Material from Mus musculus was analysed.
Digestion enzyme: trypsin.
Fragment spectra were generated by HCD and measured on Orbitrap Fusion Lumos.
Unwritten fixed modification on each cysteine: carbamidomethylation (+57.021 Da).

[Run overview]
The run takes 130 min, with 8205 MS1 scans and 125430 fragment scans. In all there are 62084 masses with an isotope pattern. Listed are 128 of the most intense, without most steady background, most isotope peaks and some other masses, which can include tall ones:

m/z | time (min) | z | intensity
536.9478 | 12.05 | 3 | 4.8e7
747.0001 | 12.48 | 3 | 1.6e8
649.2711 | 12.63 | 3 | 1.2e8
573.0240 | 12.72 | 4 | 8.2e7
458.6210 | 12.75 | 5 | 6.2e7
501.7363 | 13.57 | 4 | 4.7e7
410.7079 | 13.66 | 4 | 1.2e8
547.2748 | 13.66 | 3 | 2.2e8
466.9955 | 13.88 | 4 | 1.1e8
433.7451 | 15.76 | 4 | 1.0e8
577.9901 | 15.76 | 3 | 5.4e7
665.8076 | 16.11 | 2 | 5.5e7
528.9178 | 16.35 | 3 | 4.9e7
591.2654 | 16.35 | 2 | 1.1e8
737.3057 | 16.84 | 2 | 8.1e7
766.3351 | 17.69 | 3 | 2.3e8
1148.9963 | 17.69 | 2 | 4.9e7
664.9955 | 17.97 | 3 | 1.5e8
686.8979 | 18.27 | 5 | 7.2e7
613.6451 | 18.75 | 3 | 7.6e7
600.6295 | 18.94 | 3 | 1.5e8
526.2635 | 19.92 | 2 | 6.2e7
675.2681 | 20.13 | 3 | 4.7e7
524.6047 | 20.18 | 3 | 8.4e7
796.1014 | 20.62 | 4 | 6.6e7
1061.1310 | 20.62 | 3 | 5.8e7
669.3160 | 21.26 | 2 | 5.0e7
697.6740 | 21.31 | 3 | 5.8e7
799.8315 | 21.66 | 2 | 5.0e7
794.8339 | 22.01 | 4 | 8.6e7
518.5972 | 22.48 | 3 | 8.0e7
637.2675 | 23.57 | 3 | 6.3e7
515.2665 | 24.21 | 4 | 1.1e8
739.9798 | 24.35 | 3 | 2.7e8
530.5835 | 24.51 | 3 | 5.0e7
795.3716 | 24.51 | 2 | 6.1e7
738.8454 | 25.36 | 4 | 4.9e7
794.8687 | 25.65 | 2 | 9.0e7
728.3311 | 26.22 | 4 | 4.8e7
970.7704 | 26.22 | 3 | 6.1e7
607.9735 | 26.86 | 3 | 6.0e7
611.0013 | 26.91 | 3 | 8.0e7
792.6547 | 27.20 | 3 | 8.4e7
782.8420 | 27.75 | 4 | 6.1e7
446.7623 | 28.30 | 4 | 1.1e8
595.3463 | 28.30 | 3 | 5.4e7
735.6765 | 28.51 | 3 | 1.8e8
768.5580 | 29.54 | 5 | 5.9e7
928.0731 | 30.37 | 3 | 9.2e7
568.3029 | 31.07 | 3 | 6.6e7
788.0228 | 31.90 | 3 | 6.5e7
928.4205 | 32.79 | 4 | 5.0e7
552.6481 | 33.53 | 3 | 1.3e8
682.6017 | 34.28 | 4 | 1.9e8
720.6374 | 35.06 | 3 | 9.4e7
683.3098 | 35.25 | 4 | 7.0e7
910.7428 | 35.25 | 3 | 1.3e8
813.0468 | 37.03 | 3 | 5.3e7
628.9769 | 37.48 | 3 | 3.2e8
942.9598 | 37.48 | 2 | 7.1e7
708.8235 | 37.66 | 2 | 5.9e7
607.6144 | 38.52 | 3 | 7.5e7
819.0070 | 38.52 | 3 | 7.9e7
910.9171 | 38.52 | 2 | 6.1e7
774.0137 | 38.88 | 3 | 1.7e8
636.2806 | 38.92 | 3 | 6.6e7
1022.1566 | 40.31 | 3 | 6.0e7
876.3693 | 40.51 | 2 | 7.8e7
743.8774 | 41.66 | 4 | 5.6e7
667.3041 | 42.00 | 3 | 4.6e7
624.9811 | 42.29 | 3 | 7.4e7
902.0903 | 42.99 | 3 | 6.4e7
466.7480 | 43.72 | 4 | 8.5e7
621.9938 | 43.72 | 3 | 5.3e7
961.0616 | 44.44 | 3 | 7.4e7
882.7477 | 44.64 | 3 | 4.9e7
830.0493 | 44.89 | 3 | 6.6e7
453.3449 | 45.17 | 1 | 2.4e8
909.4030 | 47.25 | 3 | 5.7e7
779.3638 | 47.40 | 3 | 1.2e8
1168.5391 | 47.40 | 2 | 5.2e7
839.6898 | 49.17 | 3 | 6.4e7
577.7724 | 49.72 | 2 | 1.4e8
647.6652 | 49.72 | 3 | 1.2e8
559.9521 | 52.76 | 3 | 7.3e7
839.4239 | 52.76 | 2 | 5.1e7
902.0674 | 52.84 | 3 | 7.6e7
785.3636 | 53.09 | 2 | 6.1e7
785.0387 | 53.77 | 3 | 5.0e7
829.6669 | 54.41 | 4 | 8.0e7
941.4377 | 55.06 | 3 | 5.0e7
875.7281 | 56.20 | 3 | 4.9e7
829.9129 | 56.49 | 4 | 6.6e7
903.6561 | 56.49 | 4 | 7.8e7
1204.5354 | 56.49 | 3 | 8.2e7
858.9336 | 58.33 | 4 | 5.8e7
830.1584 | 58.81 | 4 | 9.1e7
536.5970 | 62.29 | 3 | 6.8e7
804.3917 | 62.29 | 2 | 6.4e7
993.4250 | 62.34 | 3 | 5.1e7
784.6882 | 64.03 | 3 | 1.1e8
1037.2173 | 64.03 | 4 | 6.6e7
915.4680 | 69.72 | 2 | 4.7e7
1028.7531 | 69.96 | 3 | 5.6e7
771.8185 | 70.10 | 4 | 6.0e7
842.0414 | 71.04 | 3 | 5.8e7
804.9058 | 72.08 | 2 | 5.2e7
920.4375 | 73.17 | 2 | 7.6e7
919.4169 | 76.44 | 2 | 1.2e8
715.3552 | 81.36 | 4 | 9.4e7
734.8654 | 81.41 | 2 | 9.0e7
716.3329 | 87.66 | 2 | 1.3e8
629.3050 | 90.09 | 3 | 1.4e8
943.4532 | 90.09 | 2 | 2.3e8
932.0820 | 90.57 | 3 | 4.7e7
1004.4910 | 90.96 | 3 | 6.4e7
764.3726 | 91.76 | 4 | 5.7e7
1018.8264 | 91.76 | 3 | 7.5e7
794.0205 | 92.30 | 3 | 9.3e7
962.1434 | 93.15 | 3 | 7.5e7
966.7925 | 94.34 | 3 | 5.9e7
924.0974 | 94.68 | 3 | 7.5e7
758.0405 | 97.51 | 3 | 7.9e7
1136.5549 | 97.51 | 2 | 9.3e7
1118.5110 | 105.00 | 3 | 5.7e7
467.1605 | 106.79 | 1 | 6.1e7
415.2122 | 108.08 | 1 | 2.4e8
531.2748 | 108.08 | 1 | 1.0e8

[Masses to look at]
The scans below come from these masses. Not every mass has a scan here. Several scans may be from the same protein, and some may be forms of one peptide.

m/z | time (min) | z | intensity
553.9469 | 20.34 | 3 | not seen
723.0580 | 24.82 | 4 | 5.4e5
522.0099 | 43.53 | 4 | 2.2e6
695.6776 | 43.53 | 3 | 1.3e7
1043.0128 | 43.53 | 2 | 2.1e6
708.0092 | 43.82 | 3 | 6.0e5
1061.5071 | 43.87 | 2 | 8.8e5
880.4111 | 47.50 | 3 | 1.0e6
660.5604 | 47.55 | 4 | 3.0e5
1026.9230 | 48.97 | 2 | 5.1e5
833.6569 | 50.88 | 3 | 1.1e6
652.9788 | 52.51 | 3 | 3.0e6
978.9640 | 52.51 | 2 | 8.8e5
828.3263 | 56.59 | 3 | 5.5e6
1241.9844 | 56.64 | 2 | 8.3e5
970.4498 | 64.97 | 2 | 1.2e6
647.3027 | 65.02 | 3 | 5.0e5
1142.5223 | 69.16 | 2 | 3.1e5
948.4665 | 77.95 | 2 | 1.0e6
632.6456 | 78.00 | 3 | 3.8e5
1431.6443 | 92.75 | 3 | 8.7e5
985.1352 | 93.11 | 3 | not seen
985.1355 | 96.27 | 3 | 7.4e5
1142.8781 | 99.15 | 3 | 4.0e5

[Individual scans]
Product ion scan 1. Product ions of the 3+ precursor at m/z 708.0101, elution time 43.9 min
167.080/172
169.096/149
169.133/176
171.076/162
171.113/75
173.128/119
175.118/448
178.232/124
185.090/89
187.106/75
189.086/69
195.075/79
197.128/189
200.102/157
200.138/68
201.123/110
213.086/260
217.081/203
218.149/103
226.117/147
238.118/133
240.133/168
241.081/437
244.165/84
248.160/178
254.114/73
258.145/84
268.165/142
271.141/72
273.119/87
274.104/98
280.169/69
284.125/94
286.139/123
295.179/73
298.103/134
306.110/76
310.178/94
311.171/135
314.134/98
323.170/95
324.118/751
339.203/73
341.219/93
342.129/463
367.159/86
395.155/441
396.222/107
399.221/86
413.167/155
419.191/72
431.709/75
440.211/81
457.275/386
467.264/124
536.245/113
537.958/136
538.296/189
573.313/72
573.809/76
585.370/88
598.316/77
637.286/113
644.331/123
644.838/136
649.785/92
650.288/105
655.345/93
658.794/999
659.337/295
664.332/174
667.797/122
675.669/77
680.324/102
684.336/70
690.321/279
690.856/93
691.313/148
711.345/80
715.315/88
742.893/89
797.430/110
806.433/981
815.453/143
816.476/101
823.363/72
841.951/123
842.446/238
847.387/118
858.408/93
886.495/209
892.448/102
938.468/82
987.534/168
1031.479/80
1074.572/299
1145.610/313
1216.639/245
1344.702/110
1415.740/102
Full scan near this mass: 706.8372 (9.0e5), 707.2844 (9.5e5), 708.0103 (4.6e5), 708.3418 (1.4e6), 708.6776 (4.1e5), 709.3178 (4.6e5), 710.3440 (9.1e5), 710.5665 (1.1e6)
Peak annotations:
218.15	y2
457.28	y5
585.37	y6
815.45	y8
886.50	y9
987.53	y10
1074.57	y11
1145.61	y12
573.31	y12^2+
1216.64	y13
1344.70	y14
1415.74	y15
806.43	y17^2+
841.95	y18^2+
200.14	y2-H2O
201.12	y2-NH3
797.43	y17-H2O^2+
241.08	b2-H3PO4
342.13	b3-H3PO4
413.17	b4-H3PO4
680.32	b7-H3PO4
240.13	int(PAA)
268.17	int(APV)
311.17	int(PAAA)
339.20	int(APVA)
396.22	int(PVAQ)
538.30	int(PVAQAA)
842.45	y18^2+ M+1
Best hit: [+42.0106]-S[+79.9663]ETAPVAQAASTATEKPAAAK 0.85; [+42.0106]-SET[+79.9663]APVAQAASTATEKPAAAK 0.15
Same sequence; the site is what is uncertain.
From: Histone H1.1 (H1-1, P43275)

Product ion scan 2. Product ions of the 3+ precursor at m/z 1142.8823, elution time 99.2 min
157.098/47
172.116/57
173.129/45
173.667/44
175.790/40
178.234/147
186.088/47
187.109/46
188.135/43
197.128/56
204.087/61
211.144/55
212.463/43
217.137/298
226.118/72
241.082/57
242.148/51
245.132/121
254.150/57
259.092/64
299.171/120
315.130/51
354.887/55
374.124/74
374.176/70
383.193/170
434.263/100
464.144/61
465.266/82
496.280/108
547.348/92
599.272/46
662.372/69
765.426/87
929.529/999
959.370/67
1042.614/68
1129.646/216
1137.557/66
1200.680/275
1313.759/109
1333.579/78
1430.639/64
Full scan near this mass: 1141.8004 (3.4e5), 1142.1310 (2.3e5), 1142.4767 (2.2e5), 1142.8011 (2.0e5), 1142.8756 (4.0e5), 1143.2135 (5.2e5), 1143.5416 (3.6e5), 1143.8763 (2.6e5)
Peak annotations:
434.26	y4
547.35	y5
662.37	y6
929.53	y9
465.27	y9^2+
1042.61	y10
1129.65	y11
1200.68	y12
1313.76	y13
245.13	b2
374.18	b3
959.37	b8-H2O
217.14	a2
186.09	int(GQ)
211.14	int(LP)
241.08	int(EE-H2O)
242.15	int(QL)
259.09	int(EE)
299.17	int(LGQ)
383.19	int(PGLD)
496.28	int(PGLDL)
Best hit: MIEEDTEEEEDKAS[+79.9663]VLGQLASLPGLDLSSLK 0.50; MIEEDT[+79.9663]EEEEDKASVLGQLASLPGLDLSSLK 0.40
Same sequence; the site is what is uncertain.
From: Complexin-3 (Cplx3, Q8R1B5)

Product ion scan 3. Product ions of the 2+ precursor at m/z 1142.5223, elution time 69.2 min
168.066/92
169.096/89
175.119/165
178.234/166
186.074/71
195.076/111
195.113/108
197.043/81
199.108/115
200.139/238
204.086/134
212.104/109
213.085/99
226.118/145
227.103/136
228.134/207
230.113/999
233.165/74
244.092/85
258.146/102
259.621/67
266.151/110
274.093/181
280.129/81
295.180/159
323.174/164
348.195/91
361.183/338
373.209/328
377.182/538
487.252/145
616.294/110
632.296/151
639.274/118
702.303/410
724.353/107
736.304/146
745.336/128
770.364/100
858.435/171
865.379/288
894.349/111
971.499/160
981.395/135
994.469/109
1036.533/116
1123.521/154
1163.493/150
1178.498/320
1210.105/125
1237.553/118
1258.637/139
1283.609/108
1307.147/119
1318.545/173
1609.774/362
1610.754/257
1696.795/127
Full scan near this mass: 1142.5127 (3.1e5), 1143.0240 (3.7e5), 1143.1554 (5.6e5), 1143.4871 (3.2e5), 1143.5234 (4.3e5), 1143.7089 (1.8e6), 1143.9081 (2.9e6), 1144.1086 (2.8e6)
Peak annotations:
373.21	y3
487.25	y4
616.29	y5
745.34	y6
971.50	y8
230.11	b2
377.18	b3
258.15	y2-H2O
1283.61	y11-H3PO4
1609.77	y14-H3PO4
1696.80	y15-H3PO4
212.10	b2-H2O
213.09	b2-NH3
Best hit: TQFLSPTQNES[+79.9663]LLEENPEK 0.90; TQFLSPT[+79.9663]QNESLLEENPEK 0.05
Same sequence; the site is what is uncertain.
From: AP-3 complex subunit beta-2 (Ap3b2, Q9JME5)

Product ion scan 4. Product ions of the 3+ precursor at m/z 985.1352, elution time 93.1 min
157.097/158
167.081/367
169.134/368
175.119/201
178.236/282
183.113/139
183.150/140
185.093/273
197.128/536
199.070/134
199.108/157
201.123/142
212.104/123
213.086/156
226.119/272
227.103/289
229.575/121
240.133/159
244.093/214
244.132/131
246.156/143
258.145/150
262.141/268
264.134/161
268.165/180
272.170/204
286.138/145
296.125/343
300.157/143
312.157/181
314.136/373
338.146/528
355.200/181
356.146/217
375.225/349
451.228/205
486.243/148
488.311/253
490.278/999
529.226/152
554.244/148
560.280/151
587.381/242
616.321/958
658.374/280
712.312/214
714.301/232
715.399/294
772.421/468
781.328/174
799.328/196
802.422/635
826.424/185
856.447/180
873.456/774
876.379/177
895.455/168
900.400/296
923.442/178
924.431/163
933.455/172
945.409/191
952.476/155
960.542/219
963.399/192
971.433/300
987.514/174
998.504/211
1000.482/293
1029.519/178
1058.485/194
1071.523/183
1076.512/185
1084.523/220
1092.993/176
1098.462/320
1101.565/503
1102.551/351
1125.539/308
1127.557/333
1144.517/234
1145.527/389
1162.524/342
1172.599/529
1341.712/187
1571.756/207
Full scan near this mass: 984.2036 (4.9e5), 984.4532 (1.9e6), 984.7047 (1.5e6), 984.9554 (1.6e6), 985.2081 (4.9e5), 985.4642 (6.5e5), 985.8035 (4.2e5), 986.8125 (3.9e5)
Peak annotations:
175.12	y1
246.16	y2
490.28	y4
714.30	y6
900.40	y8
971.43	y9
1084.52	y10
658.37	b6
772.42	b7
998.50	b9
1127.56	b10
616.32	y6-H3PO4
715.40	y7-H3PO4
802.42	y8-H3PO4
873.46	y9-H3PO4
1101.57	y11-H3PO4
1172.60	y12-H3PO4
199.11	b2-NH3
300.16	b3-NH3
952.48	precursor-H3PO4^3+
240.13	int(ASV-H2O)
258.15	int(ASV)
356.15	int(PEE)
Best hit: SKTDLLNPEEAEDQLADIASVGS[+79.9663]PFAR 0.99
From: Voltage-dependent P/Q-type calcium channel subunit alpha-1A (Cacna1a, P97445)

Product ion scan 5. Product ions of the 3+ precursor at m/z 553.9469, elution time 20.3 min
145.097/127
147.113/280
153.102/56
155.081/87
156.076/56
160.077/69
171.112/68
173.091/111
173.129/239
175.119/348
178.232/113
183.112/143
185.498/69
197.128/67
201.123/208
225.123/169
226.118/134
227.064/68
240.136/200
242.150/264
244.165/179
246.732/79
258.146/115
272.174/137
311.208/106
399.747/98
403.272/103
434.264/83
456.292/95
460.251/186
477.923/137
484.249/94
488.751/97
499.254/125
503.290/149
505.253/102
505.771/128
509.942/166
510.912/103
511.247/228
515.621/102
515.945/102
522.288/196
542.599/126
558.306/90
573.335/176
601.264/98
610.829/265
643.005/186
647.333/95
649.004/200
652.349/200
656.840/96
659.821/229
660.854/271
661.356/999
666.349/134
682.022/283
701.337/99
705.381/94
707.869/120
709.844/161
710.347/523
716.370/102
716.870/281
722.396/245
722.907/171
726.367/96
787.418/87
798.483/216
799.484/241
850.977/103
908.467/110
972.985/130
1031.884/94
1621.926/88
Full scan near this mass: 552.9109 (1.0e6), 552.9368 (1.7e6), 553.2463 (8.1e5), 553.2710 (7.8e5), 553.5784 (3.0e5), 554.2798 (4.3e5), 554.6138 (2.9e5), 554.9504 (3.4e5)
Peak annotations:
175.12	y1
460.25	y4
573.34	y5
798.48	y7
399.75	y7^2+
709.84	y12^2+
242.15	b2
660.85	y12-H3PO4^2+
225.12	b2-NH3
Best hit: LQTSQHS[+79.9663]PKLGVER 0.80
From: IQ motif and SEC7 domain-containing protein 3 (Iqsec3, Q3TES0), if the peptide is right

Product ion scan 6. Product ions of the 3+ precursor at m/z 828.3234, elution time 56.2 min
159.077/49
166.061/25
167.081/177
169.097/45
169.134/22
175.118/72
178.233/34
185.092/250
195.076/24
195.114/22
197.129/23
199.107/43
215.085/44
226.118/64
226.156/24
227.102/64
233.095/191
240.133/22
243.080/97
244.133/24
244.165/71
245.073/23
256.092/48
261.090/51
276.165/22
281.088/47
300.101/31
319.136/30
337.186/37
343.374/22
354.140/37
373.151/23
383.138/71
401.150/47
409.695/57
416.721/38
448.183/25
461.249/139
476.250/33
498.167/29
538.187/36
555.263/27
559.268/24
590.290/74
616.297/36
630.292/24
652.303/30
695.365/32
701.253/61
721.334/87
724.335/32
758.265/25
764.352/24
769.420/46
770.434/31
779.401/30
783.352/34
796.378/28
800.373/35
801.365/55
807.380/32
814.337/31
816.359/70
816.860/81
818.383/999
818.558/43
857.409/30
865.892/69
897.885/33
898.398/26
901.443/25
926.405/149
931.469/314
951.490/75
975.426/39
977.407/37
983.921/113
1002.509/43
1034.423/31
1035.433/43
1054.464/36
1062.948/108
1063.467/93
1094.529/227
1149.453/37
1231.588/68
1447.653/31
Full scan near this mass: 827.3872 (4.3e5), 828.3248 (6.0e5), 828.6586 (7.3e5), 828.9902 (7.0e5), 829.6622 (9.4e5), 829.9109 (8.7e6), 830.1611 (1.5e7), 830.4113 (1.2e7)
Peak annotations:
175.12	y1
276.17	y2
461.25	y4
590.29	y5
721.33	y6
818.38	y7
409.70	y7^2+
931.47	y8
1094.53	y9
1231.59	y10
616.30	y10^2+
1447.65	y12
724.34	y12^2+
261.09	b2
800.37	y7-H2O
816.36	y14-H3PO4^2+
897.89	y15-H3PO4^2+
926.41	y16-H3PO4^2+
983.92	y17-H3PO4^2+
1062.95	y19-H3PO4^2+
243.08	b2-H2O
300.10	b3-H2O
401.15	b4-H2O
233.10	a2
159.08	int(GT)
354.14	int(SEH)
816.86	y14-H3PO4^2+ M+1
Best hit: EMGTDGYS[+79.9663]DSEHYLPMEGQTR 0.98
From: Voltage-dependent P/Q-type calcium channel subunit alpha-1A (Cacna1a, P97445)

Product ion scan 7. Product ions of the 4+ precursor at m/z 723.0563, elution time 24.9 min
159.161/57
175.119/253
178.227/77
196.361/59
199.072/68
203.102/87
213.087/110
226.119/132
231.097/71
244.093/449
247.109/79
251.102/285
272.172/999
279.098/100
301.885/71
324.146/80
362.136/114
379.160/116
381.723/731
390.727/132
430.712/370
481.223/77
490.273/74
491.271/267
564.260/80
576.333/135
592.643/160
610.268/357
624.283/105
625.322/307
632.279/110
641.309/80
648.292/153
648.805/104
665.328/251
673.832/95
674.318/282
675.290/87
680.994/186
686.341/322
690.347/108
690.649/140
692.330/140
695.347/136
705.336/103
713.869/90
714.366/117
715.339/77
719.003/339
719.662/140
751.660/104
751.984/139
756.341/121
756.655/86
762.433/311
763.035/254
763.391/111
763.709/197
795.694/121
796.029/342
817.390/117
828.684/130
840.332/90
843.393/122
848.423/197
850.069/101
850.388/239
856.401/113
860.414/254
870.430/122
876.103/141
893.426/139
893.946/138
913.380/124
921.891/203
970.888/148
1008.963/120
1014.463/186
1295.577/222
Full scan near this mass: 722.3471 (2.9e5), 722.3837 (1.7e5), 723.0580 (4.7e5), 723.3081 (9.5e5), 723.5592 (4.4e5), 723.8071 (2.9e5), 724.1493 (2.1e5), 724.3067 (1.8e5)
Peak annotations:
175.12	y1
272.17	y2
692.33	y5
860.41	y7
430.71	y7^2+
751.66	y20^3+
244.09	b3
674.32	y5-H2O
675.29	y5-NH3
762.43	y7-H3PO4
843.39	y7-NH3
381.72	y7-H3PO4^2+
Best hit: GADYTEPDS[+79.9663]PREPPGGAHDPAPRS[+79.9663]PR 0.45; GADYT[+79.9663]EPDSPREPPGGAHDPAPRS[+79.9663]PR 0.10
Same sequence; the site is what is uncertain.
From: Voltage-dependent P/Q-type calcium channel subunit alpha-1A (Cacna1a, P97445), if the peptide is right

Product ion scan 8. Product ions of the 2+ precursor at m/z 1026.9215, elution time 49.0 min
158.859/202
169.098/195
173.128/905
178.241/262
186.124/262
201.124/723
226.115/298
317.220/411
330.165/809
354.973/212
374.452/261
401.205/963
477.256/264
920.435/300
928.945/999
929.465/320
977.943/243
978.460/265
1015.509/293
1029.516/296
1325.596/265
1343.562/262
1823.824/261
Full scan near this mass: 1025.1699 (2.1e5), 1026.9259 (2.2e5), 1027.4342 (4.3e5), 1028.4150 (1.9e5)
Peak annotations:
317.22	y3
201.12	b2
330.17	b3
401.21	b4
1029.52	b9
173.13	a2
977.94	precursor-H3PO4^2+
186.12	int(GK)
Best hit: SLEAIEEKES[+79.9663]S[+79.9663]EEN[+0.9840]GKL 0.75
From: Inactive phospholipase C-like protein 1 (Plcl1, Q3USB7), if the peptide is right

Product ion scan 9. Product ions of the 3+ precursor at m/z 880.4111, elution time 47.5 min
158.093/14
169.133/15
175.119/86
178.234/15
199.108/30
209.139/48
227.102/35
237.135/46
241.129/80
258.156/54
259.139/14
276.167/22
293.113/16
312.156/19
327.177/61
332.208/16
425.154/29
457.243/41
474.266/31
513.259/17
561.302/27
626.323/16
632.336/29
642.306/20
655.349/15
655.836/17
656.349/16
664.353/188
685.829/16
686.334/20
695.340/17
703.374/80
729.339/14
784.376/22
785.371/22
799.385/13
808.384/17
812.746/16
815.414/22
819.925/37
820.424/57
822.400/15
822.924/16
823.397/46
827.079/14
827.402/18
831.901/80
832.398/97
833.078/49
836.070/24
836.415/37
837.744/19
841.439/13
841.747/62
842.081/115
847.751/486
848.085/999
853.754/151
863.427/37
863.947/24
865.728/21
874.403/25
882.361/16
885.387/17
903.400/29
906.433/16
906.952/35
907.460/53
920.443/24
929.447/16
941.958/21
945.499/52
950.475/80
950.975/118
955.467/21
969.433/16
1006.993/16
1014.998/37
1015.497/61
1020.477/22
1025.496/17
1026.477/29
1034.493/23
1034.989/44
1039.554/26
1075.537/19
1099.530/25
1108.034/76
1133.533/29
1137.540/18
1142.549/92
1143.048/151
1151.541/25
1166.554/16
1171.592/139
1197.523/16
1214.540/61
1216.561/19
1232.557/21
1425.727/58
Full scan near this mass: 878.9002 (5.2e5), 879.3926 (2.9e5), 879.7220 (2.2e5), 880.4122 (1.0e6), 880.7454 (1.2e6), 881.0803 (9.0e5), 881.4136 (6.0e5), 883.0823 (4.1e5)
Peak annotations:
175.12	y1
276.17	y2
474.27	y4
561.30	y5
632.34	y6
703.37	y7
945.50	y9
1171.59	y11
664.35	y12^2+
819.93	y15^2+
906.95	y17^2+
950.48	y18^2+
1015.00	y19^2+
1108.03	y20^2+
258.16	b2
425.15	b3
158.09	y1-NH3
259.14	y2-NH3
457.24	y4-NH3
655.35	y12-H2O^2+
655.84	y12-NH3^2+
941.96	y18-NH3^2+
1142.55	y21-H3PO4^2+
241.13	b2-NH3
327.18	b3-H3PO4
513.26	b4-H3PO4
903.40	b8-H3PO4
1214.54	b11-H3PO4
685.83	b12-H3PO4^2+
1034.49	b19-H3PO4^2+
1133.53	b21-H3PO4^2+
847.75	precursor-H3PO4^3+
874.40	precursor-H2O^3+
199.11	int(PT)
227.10	int(PE)
312.16	int(PVD)
686.33	b12-H3PO4^2+ M+1
820.42	y15^2+ M+1
848.09	precursor-H3PO4^3+ M+1
907.46	y17^2+ M+1
950.98	y18^2+ M+1
1015.50	y19^2+ M+1
1034.99	b19-H3PO4^2+ M+1
1143.05	y21-H3PO4^2+ M+1
Best hit: TRS[+79.9663]WESSSPVDRPELEAASPTTR 0.99
From: Zinc finger C3HC-type protein 1 (Zc3hc1, Q80YV2)

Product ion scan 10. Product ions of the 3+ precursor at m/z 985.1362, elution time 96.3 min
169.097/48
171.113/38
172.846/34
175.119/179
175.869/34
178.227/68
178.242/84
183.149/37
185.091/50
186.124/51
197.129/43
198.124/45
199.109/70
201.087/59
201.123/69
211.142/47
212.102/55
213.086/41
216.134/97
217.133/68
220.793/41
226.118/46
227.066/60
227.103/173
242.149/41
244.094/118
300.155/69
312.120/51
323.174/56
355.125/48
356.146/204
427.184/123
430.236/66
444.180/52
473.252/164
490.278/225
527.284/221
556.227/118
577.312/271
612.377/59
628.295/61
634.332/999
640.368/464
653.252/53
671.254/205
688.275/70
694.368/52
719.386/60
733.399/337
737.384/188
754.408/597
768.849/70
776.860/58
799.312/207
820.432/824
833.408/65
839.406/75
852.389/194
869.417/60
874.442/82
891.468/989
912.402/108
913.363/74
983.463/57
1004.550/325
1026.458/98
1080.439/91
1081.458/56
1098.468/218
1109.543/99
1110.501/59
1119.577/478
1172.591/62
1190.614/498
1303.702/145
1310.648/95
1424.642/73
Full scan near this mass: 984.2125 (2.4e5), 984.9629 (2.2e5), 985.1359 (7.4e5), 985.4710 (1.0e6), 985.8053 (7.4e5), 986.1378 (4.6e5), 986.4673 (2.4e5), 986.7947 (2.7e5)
Peak annotations:
175.12	y1
490.28	y4
577.31	y5
634.33	y6
733.40	y7
820.43	y8
891.47	y9
1004.55	y10
1119.58	y11
1190.61	y12
1303.70	y13
216.13	b2
852.39	b7
473.25	y4-NH3
874.44	y9-NH3
1172.59	y12-H2O
198.12	b2-H2O
199.11	b2-NH3
527.28	b5-H3PO4
640.37	b6-H3PO4
754.41	b7-H3PO4
1109.54	b10-H3PO4
1424.64	b13-H3PO4
776.86	b14-H3PO4^2+
833.41	b15-H3PO4^2+
185.09	int(SP)
201.09	int(EA)
212.10	int(NP)
227.10	int(PE)
242.15	int(QL)
244.09	int(DQ)
300.16	int(LAD)
356.15	int(PEE)
427.18	int(PEEA)
556.23	int(PEEAE)
671.25	int(PEEAED)
Best hit: SKT[+79.9663]DLLNPEEAEDQLADIASVGSPFAR 0.70; S[+79.9663]KTDLLNPEEAEDQLADIASVGSPFAR 0.30
Same sequence; the site is what is uncertain.
From: Voltage-dependent P/Q-type calcium channel subunit alpha-1A (Cacna1a, P97445)

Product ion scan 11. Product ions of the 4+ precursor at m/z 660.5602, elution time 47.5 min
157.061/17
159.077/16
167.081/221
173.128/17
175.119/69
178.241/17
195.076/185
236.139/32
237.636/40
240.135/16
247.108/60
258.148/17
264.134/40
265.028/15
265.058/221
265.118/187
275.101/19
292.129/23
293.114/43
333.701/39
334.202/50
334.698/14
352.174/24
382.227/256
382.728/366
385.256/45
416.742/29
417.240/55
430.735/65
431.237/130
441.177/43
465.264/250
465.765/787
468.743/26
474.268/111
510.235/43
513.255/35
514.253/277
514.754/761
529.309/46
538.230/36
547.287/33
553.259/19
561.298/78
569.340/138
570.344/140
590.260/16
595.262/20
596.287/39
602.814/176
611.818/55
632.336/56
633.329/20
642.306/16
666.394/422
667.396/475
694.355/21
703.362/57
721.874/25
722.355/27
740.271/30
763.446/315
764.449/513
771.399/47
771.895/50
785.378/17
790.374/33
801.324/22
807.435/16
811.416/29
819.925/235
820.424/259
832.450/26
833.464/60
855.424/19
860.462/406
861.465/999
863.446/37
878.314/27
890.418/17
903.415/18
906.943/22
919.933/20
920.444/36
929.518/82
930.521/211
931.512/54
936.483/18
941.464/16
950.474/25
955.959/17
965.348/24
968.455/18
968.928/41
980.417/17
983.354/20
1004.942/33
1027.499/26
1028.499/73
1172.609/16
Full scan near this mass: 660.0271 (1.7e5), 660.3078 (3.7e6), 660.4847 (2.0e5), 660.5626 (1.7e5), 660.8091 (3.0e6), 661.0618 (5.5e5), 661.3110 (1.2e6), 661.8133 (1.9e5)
Peak annotations:
175.12	y1
474.27	y4
237.64	y4^2+
561.30	y5
632.34	y6
721.87	y13^2+
771.40	y14^2+
819.93	y15^2+
863.45	y16^2+
950.47	y18^2+
740.27	b5
968.93	b16^2+
811.42	y15-NH3^2+
941.46	y18-H2O^2+
513.26	b4-H3PO4
642.31	b5-H3PO4
983.35	b8-H2O
855.42	b15-H3PO4^2+
919.93	b16-H3PO4^2+
771.90	y14^2+ M+1
820.42	y15^2+ M+1
Best hit: T[+79.9663]RSWESSSPVDRPELEAASPTTR 0.50; TRS[+79.9663]WESSSPVDRPELEAASPTTR 0.35
Same sequence; the site is what is uncertain.
From: Zinc finger C3HC-type protein 1 (Zc3hc1, Q80YV2)

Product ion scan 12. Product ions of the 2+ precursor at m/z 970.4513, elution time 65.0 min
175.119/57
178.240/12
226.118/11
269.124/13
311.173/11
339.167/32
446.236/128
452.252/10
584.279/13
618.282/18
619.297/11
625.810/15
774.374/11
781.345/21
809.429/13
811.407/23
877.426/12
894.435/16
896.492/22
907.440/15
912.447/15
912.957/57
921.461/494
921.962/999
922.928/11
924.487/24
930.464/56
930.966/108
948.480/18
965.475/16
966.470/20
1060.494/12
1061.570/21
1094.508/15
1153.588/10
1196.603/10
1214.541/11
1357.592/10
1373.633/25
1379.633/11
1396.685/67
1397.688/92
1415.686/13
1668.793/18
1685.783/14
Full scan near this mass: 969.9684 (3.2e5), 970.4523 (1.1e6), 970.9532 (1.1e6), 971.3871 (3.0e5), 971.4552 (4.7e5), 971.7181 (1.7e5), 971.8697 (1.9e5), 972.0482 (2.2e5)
Peak annotations:
175.12	y1
446.24	y4
618.28	y6
781.35	y7
894.44	y8
965.48	y9
1094.51	y10
625.81	y11^2+
339.17	b3
452.25	b4
1379.63	b12
948.48	b9-H3PO4
1061.57	b10-H3PO4
1396.69	b13-H3PO4
311.17	a3
921.46	precursor-H3PO4^2+
921.96	precursor-H3PO4^2+ M+1
1397.69	b13-H3PO4 M+1
Best hit: [-17.0265]-QNLLAS[+79.9663]REALYGDAAER 0.99
From: Voltage-dependent P/Q-type calcium channel subunit alpha-1A (Cacna1a, P97445)

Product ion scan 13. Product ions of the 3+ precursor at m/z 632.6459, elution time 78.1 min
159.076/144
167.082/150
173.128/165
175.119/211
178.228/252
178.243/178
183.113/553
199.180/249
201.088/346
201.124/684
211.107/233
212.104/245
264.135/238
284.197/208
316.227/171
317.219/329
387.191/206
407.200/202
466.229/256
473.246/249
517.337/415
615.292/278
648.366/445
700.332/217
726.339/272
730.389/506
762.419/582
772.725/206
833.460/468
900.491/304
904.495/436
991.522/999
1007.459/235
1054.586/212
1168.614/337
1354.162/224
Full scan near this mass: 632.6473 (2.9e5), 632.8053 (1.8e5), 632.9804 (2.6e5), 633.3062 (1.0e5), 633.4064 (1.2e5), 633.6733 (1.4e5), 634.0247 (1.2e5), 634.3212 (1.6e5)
Peak annotations:
317.22	y3
517.34	y5
648.37	y6
762.42	y7
833.46	y8
904.50	y9
991.52	y10
211.11	b2-H2O
201.12	a2
159.08	int(SA)
201.09	int(AE)
284.20	int(IAV)
Best hit: EVAEVS[+79.9663]PLSAANMSIAVK 0.90
From: Voltage-dependent P/Q-type calcium channel subunit alpha-1A (Cacna1a, P97445)

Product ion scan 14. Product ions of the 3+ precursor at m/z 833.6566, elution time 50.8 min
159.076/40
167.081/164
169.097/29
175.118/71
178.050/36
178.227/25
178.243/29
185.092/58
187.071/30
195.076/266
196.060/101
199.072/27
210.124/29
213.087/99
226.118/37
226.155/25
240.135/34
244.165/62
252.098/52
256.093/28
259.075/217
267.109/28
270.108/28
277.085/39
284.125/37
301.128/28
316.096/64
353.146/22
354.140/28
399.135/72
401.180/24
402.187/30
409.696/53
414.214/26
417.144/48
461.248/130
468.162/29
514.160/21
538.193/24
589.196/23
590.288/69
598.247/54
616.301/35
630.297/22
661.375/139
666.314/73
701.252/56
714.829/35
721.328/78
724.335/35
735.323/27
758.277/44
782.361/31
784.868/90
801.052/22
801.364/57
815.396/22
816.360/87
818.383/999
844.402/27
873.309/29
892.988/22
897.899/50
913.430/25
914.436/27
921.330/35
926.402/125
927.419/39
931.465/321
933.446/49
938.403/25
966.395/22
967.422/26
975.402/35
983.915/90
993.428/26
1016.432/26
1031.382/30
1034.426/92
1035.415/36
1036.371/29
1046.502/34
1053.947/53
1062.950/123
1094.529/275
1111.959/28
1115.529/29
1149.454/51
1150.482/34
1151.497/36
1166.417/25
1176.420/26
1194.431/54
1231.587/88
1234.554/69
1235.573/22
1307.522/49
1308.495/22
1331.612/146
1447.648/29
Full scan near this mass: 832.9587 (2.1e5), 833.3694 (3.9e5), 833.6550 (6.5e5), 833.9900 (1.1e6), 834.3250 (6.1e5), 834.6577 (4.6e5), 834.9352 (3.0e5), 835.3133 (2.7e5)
Against scan 6, the neutral mass is about 16.00 Da heavier. Shared peaks include that scan's y7, y7^2+, y8, y9, y10, y10^2+, y12 and y12^2+. Moved by the same mass: scan 6's b2 to 277.09.
Peak annotations:
175.12	y1
461.25	y4
590.29	y5
721.33	y6
818.38	y7
409.70	y7^2+
931.47	y8
1094.53	y9
1231.59	y10
616.30	y10^2+
1447.65	y12
724.34	y12^2+
277.09	b2
801.36	y7-NH3
401.18	y7-NH3^2+
914.44	y8-NH3
816.36	y14-H3PO4^2+
897.90	y15-H3PO4^2+
926.40	y16-H3PO4^2+
966.40	y16-H2O^2+
983.92	y17-H3PO4^2+
1062.95	y19-H3PO4^2+
213.09	b2-CH4SO
259.08	b2-H2O
270.11	b3-CH4SO
316.10	b3-H2O
417.14	b4-H2O
589.20	b6-H2O
159.08	int(GT)
187.07	int(EG)
267.11	int(EH)
301.13	int(HY)
354.14	int(SEH)
414.21	int(HYL)
Best hit: EM[+15.9949]GTDGYS[+79.9663]DSEHYLPMEGQTR 0.98
From: Voltage-dependent P/Q-type calcium channel subunit alpha-1A (Cacna1a, P97445)

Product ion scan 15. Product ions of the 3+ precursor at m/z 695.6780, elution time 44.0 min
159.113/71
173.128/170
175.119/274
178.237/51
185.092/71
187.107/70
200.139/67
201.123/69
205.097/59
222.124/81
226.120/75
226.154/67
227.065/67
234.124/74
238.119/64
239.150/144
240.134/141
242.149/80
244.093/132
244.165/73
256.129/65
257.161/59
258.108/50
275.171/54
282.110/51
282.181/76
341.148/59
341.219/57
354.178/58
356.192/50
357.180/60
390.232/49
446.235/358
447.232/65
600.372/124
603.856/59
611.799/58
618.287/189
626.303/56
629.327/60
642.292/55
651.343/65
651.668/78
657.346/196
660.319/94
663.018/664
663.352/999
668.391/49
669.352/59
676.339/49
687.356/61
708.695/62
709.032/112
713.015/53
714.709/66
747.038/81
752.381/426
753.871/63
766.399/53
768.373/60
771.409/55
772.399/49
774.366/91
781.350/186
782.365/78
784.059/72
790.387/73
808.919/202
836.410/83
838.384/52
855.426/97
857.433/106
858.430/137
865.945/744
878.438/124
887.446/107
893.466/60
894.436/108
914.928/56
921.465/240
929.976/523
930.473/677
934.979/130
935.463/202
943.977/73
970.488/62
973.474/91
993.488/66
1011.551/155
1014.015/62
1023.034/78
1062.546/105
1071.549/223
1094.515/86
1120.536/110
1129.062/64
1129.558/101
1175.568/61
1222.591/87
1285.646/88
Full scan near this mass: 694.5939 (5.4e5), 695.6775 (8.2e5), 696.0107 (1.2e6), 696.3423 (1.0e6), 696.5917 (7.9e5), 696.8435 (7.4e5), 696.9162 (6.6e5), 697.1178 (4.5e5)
Compared with scan 12, this peptide measures about 145.12 Da heavier. The peaks in common include scan 12's y1, y4, y6, y7, y8 and y10.
Peak annotations:
175.12	y1
446.24	y4
618.29	y6
781.35	y7
894.44	y8
1094.52	y10
914.93	y16^2+
257.16	b2
1120.54	b9
660.32	y12-H3PO4^2+
752.38	y14-H3PO4^2+
808.92	y15-H3PO4^2+
865.95	y16-H3PO4^2+
929.98	y17-H3PO4^2+
239.15	b2-H2O
240.13	b2-NH3
354.18	b3-NH3
603.86	b11-H3PO4^2+
753.87	b13-H2O^2+
771.41	b14-H3PO4^2+
663.02	precursor-H3PO4^3+
244.09	int(GDA)
258.11	int(DAA)
341.22	int(NLL)
356.19	int(QNL)
663.35	precursor-H3PO4^3+ M+1
930.47	y17-H3PO4^2+ M+1
Best hit: KQNLLAS[+79.9663]REALYGDAAER 0.99
From: Voltage-dependent P/Q-type calcium channel subunit alpha-1A (Cacna1a, P97445)

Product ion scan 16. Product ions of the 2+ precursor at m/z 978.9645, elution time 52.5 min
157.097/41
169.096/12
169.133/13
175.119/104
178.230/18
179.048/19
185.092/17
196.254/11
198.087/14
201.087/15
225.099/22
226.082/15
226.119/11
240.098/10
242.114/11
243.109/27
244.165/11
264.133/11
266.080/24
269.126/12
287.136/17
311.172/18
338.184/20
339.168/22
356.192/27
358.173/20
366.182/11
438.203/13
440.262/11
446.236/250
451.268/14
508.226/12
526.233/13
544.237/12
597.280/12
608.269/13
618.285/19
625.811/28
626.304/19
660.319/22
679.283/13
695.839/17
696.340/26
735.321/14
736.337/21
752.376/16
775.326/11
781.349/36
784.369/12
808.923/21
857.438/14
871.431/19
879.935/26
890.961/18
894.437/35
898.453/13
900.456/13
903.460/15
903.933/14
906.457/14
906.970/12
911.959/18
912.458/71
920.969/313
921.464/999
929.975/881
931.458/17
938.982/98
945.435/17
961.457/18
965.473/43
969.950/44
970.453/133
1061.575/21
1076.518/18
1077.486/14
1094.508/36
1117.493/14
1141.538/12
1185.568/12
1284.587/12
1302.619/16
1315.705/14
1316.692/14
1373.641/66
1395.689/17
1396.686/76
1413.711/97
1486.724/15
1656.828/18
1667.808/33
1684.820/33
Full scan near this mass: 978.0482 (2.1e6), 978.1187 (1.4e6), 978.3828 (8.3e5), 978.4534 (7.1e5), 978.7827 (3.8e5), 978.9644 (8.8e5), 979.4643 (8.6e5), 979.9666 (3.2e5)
Against scan 12, the neutral mass is about 17.03 Da heavier. Recurring here: that scan's y1, y4, y6, y7, y8, y9, y10 and y11^2+. Moved by the same mass: that scan's b3 to 356.19, b12 to 1396.69.
Peak annotations:
175.12	y1
446.24	y4
618.29	y6
781.35	y7
894.44	y8
965.47	y9
1094.51	y10
625.81	y11^2+
243.11	b2
356.19	b3
1396.69	b12
287.14	y2-NH3
358.17	y3-NH3
544.24	y5-NH3
1076.52	y10-H2O
1077.49	y10-NH3
660.32	y12-H3PO4^2+
695.84	y13-H3PO4^2+
752.38	y14-H3PO4^2+
808.92	y15-H3PO4^2+
225.10	b2-H2O
226.08	b2-NH3
338.18	b3-H2O
339.17	b3-NH3
451.27	b4-H2O
1413.71	b13-H3PO4
1684.82	b16-H3PO4
929.98	precursor-H3PO4^2+
969.95	precursor-H2O^2+
970.45	precursor-NH3^2+
201.09	int(EA)
508.23	int(LAS[+79.9663]R)
696.34	y13-H3PO4^2+ M+1
Best hit: QNLLAS[+79.9663]REALYGDAAER 0.99
From: Voltage-dependent P/Q-type calcium channel subunit alpha-1A (Cacna1a, P97445)

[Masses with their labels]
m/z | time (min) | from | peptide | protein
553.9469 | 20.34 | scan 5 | LQTSQHS[+79.9663]PKLGVER (uncertain) | Iqsec3, if the peptide is right
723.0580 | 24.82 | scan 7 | GADYTEPDS[+79.9663]PREPPGGAHDPAPRS[+79.9663]PR (only a guess) | Cacna1a, if the peptide is right
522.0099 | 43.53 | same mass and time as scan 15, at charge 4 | KQNLLAS[+79.9663]REALYGDAAER | Cacna1a
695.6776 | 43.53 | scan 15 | KQNLLAS[+79.9663]REALYGDAAER | Cacna1a
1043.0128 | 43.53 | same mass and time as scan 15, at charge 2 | KQNLLAS[+79.9663]REALYGDAAER | Cacna1a
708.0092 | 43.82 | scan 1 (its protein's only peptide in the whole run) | [+42.0106]-S[+79.9663]ETAPVAQAASTATEKPAAAK (site uncertain) | H1-1 (rests on one peptide)
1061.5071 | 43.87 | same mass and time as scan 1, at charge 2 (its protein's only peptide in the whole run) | [+42.0106]-S[+79.9663]ETAPVAQAASTATEKPAAAK (site uncertain) | H1-1 (rests on one peptide)
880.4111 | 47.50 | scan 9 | TRS[+79.9663]WESSSPVDRPELEAASPTTR | Zc3hc1
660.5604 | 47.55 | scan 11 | T[+79.9663]RSWESSSPVDRPELEAASPTTR (site uncertain) | Zc3hc1
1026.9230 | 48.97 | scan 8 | SLEAIEEKES[+79.9663]S[+79.9663]EEN[+0.9840]GKL (uncertain) | Plcl1, if the peptide is right
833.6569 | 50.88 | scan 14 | EM[+15.9949]GTDGYS[+79.9663]DSEHYLPMEGQTR | Cacna1a
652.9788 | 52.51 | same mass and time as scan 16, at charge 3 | QNLLAS[+79.9663]REALYGDAAER | Cacna1a
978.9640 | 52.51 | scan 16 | QNLLAS[+79.9663]REALYGDAAER | Cacna1a
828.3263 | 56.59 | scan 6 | EMGTDGYS[+79.9663]DSEHYLPMEGQTR | Cacna1a
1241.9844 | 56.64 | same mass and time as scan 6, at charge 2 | EMGTDGYS[+79.9663]DSEHYLPMEGQTR | Cacna1a
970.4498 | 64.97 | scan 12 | [-17.0265]-QNLLAS[+79.9663]REALYGDAAER | Cacna1a
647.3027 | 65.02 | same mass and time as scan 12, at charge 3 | [-17.0265]-QNLLAS[+79.9663]REALYGDAAER | Cacna1a
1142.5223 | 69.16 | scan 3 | TQFLSPTQNES[+79.9663]LLEENPEK (site uncertain) | Ap3b2
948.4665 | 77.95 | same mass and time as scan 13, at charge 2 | EVAEVS[+79.9663]PLSAANMSIAVK | Cacna1a
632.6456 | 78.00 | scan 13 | EVAEVS[+79.9663]PLSAANMSIAVK | Cacna1a
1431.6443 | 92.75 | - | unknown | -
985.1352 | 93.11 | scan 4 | SKTDLLNPEEAEDQLADIASVGS[+79.9663]PFAR | Cacna1a
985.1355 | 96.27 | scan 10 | SKT[+79.9663]DLLNPEEAEDQLADIASVGSPFAR (site uncertain) | Cacna1a
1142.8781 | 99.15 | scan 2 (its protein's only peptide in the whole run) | MIEEDTEEEEDKAS[+79.9663]VLGQLASLPGLDLSSLK (site uncertain) | Cplx3 (rests on one peptide)

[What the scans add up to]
- Scans 4, 6, 10, 12, 13, 14, 15 and 16: 5 peptides of Voltage-dependent P/Q-type calcium channel subunit alpha-1A (Cacna1a, P97445). These scans cover residues 431-457, 747-764, 786-803 and 2021-2041 of its 2368 residues. Scan 7 may belong here too.